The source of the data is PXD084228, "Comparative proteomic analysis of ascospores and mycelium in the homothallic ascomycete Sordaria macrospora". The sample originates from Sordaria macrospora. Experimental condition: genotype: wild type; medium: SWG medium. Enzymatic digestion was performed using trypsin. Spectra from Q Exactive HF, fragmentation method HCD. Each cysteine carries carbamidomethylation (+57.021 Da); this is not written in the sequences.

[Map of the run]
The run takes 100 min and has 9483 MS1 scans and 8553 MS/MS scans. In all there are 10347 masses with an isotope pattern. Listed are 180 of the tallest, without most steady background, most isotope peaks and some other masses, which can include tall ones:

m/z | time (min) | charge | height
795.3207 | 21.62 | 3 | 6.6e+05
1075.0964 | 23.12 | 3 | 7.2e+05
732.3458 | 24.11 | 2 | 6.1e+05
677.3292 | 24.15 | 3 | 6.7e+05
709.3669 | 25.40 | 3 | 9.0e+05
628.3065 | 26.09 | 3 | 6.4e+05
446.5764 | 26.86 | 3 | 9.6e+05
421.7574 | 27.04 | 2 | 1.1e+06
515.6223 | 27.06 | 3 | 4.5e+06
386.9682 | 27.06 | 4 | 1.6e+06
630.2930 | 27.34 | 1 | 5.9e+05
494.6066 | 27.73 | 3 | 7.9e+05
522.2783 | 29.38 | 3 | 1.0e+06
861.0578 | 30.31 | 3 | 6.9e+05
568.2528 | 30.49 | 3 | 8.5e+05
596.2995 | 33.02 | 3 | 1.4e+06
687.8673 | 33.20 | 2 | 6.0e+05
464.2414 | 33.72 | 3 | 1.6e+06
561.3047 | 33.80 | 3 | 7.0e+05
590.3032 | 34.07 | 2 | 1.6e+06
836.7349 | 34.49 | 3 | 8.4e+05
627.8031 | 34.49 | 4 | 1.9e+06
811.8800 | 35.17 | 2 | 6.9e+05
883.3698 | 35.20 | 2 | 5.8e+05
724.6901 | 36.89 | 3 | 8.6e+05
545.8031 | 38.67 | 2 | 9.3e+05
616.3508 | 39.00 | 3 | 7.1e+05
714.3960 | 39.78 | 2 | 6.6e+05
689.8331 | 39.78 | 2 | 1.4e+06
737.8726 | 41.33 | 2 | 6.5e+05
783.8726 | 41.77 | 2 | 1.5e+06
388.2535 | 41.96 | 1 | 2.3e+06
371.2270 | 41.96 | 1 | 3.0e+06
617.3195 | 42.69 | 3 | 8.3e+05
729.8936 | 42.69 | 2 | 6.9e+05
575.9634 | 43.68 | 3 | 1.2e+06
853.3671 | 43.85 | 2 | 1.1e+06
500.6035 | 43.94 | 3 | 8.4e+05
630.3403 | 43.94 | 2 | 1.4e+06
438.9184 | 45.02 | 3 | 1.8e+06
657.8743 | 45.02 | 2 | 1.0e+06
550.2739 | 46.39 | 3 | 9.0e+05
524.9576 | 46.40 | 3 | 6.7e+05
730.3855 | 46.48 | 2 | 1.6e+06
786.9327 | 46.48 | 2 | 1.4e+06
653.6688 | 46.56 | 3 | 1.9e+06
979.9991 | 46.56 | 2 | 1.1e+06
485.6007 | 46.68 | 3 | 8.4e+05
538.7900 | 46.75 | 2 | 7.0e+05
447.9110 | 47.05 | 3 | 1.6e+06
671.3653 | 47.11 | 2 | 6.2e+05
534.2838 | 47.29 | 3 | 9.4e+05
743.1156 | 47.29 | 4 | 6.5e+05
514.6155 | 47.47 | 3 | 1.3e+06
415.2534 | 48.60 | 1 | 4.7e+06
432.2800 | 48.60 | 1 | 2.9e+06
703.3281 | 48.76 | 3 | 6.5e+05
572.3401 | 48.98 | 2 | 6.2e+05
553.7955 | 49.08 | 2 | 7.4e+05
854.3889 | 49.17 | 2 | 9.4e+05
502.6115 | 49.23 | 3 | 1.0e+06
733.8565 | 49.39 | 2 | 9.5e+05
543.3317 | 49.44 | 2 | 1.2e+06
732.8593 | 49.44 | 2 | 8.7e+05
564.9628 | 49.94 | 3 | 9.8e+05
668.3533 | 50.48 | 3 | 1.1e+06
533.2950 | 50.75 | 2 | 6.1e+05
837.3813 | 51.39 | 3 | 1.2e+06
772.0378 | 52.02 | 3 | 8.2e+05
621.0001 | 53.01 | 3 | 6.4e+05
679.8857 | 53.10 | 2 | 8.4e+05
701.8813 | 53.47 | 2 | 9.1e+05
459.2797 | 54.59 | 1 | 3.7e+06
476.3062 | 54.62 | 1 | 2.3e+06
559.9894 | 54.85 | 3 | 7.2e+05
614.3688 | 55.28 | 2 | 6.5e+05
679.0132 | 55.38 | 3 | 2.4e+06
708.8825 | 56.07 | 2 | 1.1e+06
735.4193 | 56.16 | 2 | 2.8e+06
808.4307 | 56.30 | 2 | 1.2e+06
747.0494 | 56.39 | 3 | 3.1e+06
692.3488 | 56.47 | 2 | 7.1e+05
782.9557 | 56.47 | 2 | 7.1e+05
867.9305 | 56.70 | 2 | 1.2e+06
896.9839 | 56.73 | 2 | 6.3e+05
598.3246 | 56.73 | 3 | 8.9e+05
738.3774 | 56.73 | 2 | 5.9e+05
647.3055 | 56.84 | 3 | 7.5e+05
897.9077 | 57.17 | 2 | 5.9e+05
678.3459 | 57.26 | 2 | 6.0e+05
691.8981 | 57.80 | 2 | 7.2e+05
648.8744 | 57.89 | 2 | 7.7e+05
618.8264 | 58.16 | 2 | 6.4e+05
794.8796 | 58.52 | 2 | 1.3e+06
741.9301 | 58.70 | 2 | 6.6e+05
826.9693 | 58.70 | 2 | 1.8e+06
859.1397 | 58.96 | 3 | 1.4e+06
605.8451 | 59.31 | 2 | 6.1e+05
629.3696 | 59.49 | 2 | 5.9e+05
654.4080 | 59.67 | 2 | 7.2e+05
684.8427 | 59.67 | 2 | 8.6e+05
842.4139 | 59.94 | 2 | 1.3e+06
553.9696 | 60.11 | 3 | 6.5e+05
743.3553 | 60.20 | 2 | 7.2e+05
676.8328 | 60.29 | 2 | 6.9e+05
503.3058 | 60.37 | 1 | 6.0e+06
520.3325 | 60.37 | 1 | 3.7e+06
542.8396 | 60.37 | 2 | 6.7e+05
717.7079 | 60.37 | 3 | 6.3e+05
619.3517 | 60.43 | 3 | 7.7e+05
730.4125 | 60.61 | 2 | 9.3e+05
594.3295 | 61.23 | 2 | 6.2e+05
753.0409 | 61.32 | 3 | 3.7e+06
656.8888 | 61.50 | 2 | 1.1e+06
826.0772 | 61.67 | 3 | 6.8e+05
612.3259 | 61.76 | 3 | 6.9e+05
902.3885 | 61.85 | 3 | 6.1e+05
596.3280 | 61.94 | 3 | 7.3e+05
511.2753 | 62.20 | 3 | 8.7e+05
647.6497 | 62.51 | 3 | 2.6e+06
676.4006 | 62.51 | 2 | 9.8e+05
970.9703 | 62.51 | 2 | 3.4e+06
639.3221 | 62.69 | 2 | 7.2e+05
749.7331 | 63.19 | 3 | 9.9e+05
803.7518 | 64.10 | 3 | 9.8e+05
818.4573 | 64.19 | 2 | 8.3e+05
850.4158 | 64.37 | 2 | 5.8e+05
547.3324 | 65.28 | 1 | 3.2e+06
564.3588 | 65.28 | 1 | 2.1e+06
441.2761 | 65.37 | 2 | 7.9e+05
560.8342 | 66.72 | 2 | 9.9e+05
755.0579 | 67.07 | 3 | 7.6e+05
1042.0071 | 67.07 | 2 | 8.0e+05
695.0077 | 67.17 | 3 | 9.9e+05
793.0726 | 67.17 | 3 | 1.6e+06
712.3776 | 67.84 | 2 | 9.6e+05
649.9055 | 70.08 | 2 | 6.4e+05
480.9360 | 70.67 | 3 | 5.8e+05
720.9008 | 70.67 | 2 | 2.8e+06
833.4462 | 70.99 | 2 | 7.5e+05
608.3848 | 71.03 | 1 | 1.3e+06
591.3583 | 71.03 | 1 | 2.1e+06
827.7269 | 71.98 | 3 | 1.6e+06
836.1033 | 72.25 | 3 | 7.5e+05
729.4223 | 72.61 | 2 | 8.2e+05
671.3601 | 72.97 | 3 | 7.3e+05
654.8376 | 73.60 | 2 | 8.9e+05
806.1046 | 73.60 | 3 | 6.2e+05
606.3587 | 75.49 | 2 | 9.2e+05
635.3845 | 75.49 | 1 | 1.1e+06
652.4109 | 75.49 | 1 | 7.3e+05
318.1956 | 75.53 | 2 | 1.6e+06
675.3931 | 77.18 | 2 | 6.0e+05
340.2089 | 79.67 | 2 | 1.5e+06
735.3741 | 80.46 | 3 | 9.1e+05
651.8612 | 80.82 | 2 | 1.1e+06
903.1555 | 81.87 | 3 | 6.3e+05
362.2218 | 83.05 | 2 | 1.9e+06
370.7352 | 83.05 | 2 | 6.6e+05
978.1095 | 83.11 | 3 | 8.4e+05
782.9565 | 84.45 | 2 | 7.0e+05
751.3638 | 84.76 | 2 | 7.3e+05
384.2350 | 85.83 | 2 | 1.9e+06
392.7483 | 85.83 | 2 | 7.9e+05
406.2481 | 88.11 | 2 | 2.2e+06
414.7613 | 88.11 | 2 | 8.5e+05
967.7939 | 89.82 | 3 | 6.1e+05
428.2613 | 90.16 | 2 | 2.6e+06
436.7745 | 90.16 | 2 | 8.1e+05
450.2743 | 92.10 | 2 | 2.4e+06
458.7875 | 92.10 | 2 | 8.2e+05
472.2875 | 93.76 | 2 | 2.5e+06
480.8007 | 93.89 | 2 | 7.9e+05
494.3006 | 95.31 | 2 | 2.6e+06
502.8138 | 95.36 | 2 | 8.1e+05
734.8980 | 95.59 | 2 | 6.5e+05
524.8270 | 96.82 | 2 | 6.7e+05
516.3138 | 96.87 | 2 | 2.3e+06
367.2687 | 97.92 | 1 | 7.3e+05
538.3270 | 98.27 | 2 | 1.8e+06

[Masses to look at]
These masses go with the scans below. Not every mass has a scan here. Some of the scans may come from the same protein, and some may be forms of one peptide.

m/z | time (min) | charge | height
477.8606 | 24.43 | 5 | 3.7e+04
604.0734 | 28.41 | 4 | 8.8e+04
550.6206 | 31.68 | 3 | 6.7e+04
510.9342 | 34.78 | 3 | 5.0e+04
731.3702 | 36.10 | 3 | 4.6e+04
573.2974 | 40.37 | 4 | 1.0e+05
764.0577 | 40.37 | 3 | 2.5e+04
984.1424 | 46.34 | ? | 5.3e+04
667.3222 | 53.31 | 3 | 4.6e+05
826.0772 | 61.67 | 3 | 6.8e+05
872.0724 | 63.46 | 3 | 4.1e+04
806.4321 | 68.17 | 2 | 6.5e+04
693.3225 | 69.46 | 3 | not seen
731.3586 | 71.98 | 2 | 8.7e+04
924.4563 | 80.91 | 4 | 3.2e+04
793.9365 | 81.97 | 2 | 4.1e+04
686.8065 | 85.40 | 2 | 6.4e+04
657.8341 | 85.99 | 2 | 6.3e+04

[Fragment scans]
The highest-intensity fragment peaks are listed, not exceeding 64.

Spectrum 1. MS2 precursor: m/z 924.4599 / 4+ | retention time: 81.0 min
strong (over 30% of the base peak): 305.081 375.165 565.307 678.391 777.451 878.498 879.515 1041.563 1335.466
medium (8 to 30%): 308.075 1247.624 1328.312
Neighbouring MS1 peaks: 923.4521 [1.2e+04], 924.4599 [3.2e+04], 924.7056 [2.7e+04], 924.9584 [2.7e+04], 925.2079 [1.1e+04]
Annotated peaks:
y5	565.31
y6	678.39
y7	777.45
y8	878.50
y9	1041.56
b3	375.17
Likeliest peptide: NPYPNVDAHSGVLLQHYGLTEANYYTVLFGVSR
ID confidence: 60%
Also possible: -
Protein: Citrate synthase (SMACR_02401, A0A8S8ZFM5), if the peptide is right

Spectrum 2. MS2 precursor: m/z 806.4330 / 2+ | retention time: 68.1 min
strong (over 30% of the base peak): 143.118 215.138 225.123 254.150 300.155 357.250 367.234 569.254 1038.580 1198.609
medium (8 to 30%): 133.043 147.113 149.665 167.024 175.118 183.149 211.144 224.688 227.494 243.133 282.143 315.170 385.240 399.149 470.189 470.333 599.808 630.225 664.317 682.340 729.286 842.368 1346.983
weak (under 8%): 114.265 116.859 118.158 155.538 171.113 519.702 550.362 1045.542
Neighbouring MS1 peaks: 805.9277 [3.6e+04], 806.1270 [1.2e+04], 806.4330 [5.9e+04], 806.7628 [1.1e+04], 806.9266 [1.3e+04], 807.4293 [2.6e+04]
Annotated peaks: no assignments
Likeliest peptide: no reliable match

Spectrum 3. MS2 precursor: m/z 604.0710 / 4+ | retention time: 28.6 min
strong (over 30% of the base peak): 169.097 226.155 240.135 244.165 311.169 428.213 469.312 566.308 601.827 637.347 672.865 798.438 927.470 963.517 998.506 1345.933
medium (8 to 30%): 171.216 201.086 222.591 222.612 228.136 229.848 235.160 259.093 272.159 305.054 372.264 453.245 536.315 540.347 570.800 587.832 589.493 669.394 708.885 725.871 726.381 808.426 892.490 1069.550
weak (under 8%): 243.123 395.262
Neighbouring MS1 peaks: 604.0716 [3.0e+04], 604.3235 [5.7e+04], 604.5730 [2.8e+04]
Annotated peaks:
y2	244.17
y3	372.26
y4	469.31
y4^2+	235.16
y5	540.35
y6	669.39
y7	798.44
y8	927.47
y9	998.51
y10	1069.55
y11^2+	570.80
y15^2+	725.87
b2	228.14
b4	428.21
b9	892.49
b10	963.52
b12^2+	566.31
b13^2+	601.83
b14^2+	637.35
b15^2+	672.87
b18^2+	808.43
y2-H2O	226.16
int(AP)	169.10
int(AE)	201.09
int(PAA)	240.14
int(EE)	259.09
int(PAAA)	311.17
int(PAAAAA)	453.25
int(PKPAAA)	536.32
Likeliest peptide: [+27.9949]-KAEAPKPAAAPAAAAAAEEEAPKPK
ID confidence: 85%
Also possible: -
Protein: Uncharacterized protein (SMACR_02671, A0A8S9A356)

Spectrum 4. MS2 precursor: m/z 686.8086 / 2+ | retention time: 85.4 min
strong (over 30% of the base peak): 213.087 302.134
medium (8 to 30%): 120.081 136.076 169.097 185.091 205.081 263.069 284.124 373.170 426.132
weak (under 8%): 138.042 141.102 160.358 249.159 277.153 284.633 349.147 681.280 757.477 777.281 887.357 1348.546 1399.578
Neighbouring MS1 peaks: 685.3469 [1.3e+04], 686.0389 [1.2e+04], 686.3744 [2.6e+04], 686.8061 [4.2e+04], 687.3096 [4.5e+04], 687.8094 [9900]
Annotated peaks:
y2	205.08
y3	302.13
y4	373.17
b2	263.07
b3	426.13
b7	887.36
y3-H2O	284.12
int(AP-CO)	141.10
int(AP)	169.10
int(PD-CO)	185.09
int(PD)	213.09
int(YL-CO)	249.16
int(YL)	277.15
int(SNF)	349.15
immonium F	120.08
immonium Y	136.08
Likeliest peptide: M[+15.9949]DYLSNFLAPDA
ID confidence: 99%
Also possible: -
Protein: DUF1993 domain-containing protein (SMACR_03562, A0A8S9A592)

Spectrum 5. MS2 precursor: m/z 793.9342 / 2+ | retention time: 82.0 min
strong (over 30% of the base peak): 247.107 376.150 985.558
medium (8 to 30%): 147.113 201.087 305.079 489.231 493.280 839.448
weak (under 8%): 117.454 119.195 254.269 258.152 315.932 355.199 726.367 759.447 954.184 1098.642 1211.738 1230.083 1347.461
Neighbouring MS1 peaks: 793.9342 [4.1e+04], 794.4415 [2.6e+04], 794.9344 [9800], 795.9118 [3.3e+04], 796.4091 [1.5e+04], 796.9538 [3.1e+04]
Annotated peaks:
y1	147.11
y6	759.45
y8	985.56
y8^2+	493.28
y9	1098.64
y10	1211.74
b2	247.11
b3	376.15
b4	489.23
int(AE)	201.09
int(PEK)	355.20
int(PEKIEE)	726.37
Likeliest peptide: [+27.9949]-FAELLPEKIEEIK
ID confidence: 80%
Also possible: -
Protein: Citrate synthase (SMACR_02401, A0A8S8ZFM5), if the peptide is right

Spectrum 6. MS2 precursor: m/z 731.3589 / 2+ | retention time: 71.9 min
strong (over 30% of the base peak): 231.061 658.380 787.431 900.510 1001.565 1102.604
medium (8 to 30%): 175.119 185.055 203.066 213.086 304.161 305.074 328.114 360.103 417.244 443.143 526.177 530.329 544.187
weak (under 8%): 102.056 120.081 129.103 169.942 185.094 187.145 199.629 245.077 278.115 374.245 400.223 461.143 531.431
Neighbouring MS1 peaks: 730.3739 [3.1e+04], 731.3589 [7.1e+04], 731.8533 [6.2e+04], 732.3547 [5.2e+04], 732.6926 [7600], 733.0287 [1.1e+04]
Annotated peaks:
y1	175.12
y2	304.16
y3	417.24
y4	530.33
y5	658.38
y6	787.43
y7	900.51
y8	1001.57
y9	1102.60
b2	231.06
b3	360.10
b4	461.14
y3-NH3	400.22
b4-H2O	443.14
b5-H2O	544.19
a2	203.07
int(DE)	245.08
immonium E	102.06
Likeliest peptide: DDETTIEQLIER
ID confidence: 99%
Also possible: -
Protein: DUF1993 domain-containing protein (SMACR_03562, A0A8S9A592)

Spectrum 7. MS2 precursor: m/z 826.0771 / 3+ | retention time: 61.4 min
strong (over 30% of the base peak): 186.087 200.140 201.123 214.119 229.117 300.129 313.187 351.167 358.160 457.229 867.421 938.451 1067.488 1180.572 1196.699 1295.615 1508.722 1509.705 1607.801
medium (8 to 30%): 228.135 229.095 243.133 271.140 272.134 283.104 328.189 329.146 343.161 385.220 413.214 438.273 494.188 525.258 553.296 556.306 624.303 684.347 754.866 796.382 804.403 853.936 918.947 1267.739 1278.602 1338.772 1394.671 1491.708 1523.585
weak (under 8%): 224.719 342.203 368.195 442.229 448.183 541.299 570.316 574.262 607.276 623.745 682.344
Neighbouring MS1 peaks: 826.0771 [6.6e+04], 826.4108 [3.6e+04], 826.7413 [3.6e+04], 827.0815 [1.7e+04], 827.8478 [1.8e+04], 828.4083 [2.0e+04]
Annotated peaks:
y3	438.27
y4	553.30
y5	682.34
y6	796.38
y7	867.42
y8	938.45
y9	1067.49
y10	1180.57
y11	1295.62
y12	1394.67
y13	1508.72
y13^2+	754.87
y14	1607.80
y14^2+	804.40
y15^2+	853.94
b2	186.09
b3	300.13
b4	413.21
y9-H2O^2+	525.26
y11-NH3	1278.60
y13-NH3	1491.71
b3-NH3	283.10
b6-NH3	624.30
a3	272.13
a4	385.22
int(NL-CO)	200.14
int(LD-CO)	201.12
int(VN)	214.12
int(NL)	228.14
int(NN)	229.10
int(LD)	229.12
int(IE)	243.13
int(VVN)	313.19
int(EVV)	328.19
int(NVD)	329.15
int(LDI)	342.20
int(NLD)	343.16
int(DIE)	358.16
int(EVVN)	442.23
int(DIEV)	457.23
Likeliest peptide: ANNLDIEVVNVDLEAANEDYKK
ID confidence: 99%
Also possible: -
Protein: Uncharacterized protein (SMACR_02671, A0A8S9A356)

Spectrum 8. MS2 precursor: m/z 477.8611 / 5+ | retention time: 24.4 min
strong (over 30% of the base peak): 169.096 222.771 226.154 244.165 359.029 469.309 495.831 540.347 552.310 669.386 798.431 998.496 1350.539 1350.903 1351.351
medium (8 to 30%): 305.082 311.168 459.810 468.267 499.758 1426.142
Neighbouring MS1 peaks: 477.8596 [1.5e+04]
Relative to scan 3, the neutral mass is about 27.99 Da lighter. Recurring here: that scan's y2, y4, y5, y6 and y7. Shifted by that mass, divided by the ion's charge: that scan's b12^2+ to 552.31.
Annotated peaks:
y2	244.17
y4	469.31
y5	540.35
y6	669.39
y7	798.43
y9^2+	499.76
b10^2+	468.27
b12^2+	552.31
y2-H2O	226.15
b3-H2O	311.17
int(AP)	169.10
Likeliest peptide: KAEAPKPAAAPAAAAAAEEEAPKPK
ID confidence: 90%
Also possible: -
Protein: Uncharacterized protein (SMACR_02671, A0A8S9A356)

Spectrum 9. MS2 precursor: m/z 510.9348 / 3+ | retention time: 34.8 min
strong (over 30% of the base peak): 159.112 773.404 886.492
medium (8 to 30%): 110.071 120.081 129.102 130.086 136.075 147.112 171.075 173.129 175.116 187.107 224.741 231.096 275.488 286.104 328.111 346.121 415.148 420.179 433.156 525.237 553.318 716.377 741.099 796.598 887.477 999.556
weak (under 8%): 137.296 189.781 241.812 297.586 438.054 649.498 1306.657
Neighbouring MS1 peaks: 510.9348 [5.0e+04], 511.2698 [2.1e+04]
Annotated peaks:
y1	175.12
y4	553.32
y5	716.38
y6	773.40
y7	886.49
y8	999.56
b2	187.11
a2	159.11
int(TE)	231.10
int(DTE-H2O)	328.11
int(DTE)	346.12
int(SDTE)	433.16
immonium H	110.07
immonium Y	136.08
Likeliest peptide: VSDTEIIGYHQLR
ID confidence: 99%
Also possible: -
Protein: Scytalone dehydratase-like domain-containing protein (SMACR_02101, A0A8S8ZLP5)

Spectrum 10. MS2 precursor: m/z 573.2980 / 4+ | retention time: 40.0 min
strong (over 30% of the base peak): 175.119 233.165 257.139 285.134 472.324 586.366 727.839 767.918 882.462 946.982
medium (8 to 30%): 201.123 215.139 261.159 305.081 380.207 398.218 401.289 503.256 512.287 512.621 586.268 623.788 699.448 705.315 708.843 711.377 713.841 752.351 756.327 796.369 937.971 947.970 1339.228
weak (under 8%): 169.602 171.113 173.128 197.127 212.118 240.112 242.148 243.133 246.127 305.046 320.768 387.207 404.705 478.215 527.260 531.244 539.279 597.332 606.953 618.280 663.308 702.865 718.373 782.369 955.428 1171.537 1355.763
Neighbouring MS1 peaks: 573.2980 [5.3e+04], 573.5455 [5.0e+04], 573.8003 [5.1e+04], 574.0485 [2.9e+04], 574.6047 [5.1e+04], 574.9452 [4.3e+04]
Annotated peaks:
y1	175.12
y3	401.29
y4	472.32
y5	586.37
y6	699.45
y12^2+	711.38
y13^2+	767.92
y13^3+	512.29
y16^2+	882.46
y17^2+	946.98
y19^3+	718.37
b2	285.13
b3	398.22
b4	527.26
b7	756.33
b12^2+	663.31
b13^2+	727.84
b14^2+	796.37
b14^3+	531.24
b16^3+	606.95
y9-NH3^2+	539.28
y12-NH3^2+	702.87
y17-H2O^2+	937.97
b3-H2O	380.21
a2	257.14
int(LG)	171.11
int(IE-CO)	215.14
int(FI-CO)	233.17
int(IE)	243.13
int(FI)	261.16
y13^3+ iso1	512.62
Likeliest peptide: HFIEGGDLGNREEHINALIR
ID confidence: 99%
Also possible: -
Protein: 60S ribosomal protein L7 (SMACR_02108, A0A8S8ZG88)

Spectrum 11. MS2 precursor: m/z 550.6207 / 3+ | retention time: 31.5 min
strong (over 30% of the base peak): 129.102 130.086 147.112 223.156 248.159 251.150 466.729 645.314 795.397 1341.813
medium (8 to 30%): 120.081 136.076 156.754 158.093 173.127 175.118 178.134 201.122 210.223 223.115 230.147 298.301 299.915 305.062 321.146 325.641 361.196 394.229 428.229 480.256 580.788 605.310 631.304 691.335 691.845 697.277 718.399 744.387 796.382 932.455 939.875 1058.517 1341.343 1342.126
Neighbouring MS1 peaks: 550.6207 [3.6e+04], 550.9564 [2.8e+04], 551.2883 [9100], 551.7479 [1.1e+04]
Annotated peaks:
y1	147.11
y2	248.16
y5	605.31
y6	718.40
y7^2+	428.23
b2	251.15
b4	480.26
b7	795.40
b8	932.46
b8^2+	466.73
b10^2+	580.79
b11^2+	645.31
y1-H2O	129.10
y1-NH3	130.09
y2-H2O	230.15
y12-NH3^2+	691.85
b3-H2O	361.20
a2	223.16
int(LS-CO)	173.13
int(LS)	201.12
Likeliest peptide: HLQTLSDHIDEITK
ID confidence: 99%
Also possible: -
Protein: ATPase inhibitor, mitochondrial (SMACR_00626, A0A8S8ZYI3)

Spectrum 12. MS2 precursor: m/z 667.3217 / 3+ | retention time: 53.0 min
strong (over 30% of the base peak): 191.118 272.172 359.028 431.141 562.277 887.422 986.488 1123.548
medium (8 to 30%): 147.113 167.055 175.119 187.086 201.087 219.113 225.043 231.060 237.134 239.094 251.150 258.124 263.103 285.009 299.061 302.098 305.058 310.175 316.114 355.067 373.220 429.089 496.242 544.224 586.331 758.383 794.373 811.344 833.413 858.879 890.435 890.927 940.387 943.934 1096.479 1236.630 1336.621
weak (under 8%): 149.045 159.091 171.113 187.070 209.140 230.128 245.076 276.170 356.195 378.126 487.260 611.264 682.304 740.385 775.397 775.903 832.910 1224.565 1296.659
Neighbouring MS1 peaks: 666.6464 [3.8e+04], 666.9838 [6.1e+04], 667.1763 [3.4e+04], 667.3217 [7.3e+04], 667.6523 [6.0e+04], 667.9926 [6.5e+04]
Annotated peaks:
y1	147.11
y2	310.18
y4	496.24
y5	611.26
y6	682.30
y7	811.34
y8	940.39
y10	1096.48
y11	1224.57
y15^2+	858.88
y17^2+	943.93
b2	171.11
Likeliest peptide: LGLDETFKGVEEADGEYK
ID confidence: 90%
Also possible: -
Protein: Ribosomal protein L5 homologue (smu4331, Q2WEJ8)

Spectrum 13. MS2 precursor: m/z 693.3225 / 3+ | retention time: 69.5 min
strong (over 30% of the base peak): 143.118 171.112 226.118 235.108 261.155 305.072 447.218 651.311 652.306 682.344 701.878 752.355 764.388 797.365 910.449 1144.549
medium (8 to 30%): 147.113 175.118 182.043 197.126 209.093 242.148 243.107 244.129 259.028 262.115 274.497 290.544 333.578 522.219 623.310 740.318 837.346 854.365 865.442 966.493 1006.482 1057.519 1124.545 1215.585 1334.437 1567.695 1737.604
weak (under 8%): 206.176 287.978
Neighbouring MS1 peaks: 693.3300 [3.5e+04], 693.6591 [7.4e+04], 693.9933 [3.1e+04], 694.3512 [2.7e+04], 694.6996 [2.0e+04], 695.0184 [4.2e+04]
Annotated peaks:
y1	147.11
y2	261.16
y4	447.22
y6	651.31
y7	764.39
y9	1006.48
b2	244.13
b4	522.22
b6	740.32
b7	854.37
b2-H2O	226.12
b7-NH3	837.35
Likeliest peptide: DKDYAFNFANQLGFGENK
ID confidence: 99%
Also possible: -
Protein: Citrate synthase (SMACR_02401, A0A8S8ZFM5)

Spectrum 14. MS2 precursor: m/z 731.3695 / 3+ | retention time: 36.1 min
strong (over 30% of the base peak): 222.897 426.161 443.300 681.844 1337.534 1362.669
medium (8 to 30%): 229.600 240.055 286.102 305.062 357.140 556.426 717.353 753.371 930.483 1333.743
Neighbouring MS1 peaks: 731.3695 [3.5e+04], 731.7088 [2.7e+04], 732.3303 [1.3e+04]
Annotated peaks:
y4	443.30
y8	930.48
y12	1362.67
y12^2+	681.84
y13^2+	717.35
b3-H2O	286.10
b4-H2O	357.14
Likeliest peptide: ESSASIIAAPTAYEQTEPAKK
ID confidence: 60%
Also possible: -
Protein: DUF866 domain protein (SMACR_06259, A0A8S8ZHK9), if the peptide is right

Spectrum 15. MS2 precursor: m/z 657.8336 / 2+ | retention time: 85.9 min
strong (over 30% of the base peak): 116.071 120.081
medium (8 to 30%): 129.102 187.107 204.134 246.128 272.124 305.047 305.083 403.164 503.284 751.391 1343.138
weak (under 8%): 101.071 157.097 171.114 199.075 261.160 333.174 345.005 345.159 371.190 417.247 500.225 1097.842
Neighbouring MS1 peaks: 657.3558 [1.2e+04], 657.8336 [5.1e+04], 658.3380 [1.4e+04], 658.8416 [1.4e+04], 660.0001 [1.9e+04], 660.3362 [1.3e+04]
Annotated peaks:
y1	116.07
b2	157.10
b3	272.12
b4	371.19
b5	500.23
a2	129.10
int(CIA)	345.16
int(IEC)	403.16
Likeliest peptide: GVDVEIECIALP
ID confidence: 90%
Also possible: -
Protein: Uncharacterized protein (SMACR_08484, A0A8S9A3U1)

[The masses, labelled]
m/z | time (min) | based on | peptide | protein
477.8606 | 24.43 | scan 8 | KAEAPKPAAAPAAAAAAEEEAPKPK | Uncharacterized protein (A0A8S9A356)
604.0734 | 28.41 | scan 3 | [+27.9949]-KAEAPKPAAAPAAAAAAEEEAPKPK | Uncharacterized protein (A0A8S9A356)
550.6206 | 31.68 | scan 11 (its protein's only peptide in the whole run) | HLQTLSDHIDEITK | ATPase inhibitor, mitochondrial (A0A8S8ZYI3) (rests on one peptide)
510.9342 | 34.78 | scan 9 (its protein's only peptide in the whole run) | VSDTEIIGYHQLR | Scytalone dehydratase-like domain-containing protein (A0A8S8ZLP5) (rests on one peptide)
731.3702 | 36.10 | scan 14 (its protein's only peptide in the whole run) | ESSASIIAAPTAYEQTEPAKK (uncertain) | DUF866 domain protein (A0A8S8ZHK9), if the peptide is right (rests on one peptide)
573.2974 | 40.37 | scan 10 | HFIEGGDLGNREEHINALIR | 60S ribosomal protein L7 (A0A8S8ZG88)
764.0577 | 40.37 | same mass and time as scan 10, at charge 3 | HFIEGGDLGNREEHINALIR | 60S ribosomal protein L7 (A0A8S8ZG88)
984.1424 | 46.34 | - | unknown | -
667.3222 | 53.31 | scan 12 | LGLDETFKGVEEADGEYK | Ribosomal protein L5 homologue (Q2WEJ8)
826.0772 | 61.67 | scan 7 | ANNLDIEVVNVDLEAANEDYKK | Uncharacterized protein (A0A8S9A356)
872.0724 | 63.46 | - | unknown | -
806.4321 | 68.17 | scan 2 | unknown | -
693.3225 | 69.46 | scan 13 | DKDYAFNFANQLGFGENK | Citrate synthase (A0A8S8ZFM5)
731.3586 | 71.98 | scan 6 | DDETTIEQLIER | DUF1993 domain-containing protein (A0A8S9A592)
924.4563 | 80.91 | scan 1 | NPYPNVDAHSGVLLQHYGLTEANYYTVLFGVSR (uncertain) | Citrate synthase (A0A8S8ZFM5), if the peptide is right
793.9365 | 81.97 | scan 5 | [+27.9949]-FAELLPEKIEEIK (uncertain) | Citrate synthase (A0A8S8ZFM5), if the peptide is right
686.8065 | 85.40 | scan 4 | M[+15.9949]DYLSNFLAPDA | DUF1993 domain-containing protein (A0A8S9A592)
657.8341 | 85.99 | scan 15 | GVDVEIECIALP | Uncharacterized protein (A0A8S9A3U1)

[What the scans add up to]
- Scans 3, 7 and 8: 2 peptides of Uncharacterized protein (SMACR_02671, A0A8S9A356). These scans cover residues 24-45 and 220-244 of its 403 residues.
- Scans 4 and 6: 2 peptides of DUF1993 domain-containing protein (SMACR_03562, A0A8S9A592). These scans cover residues 87-98 and 170-181 of its 181 residues.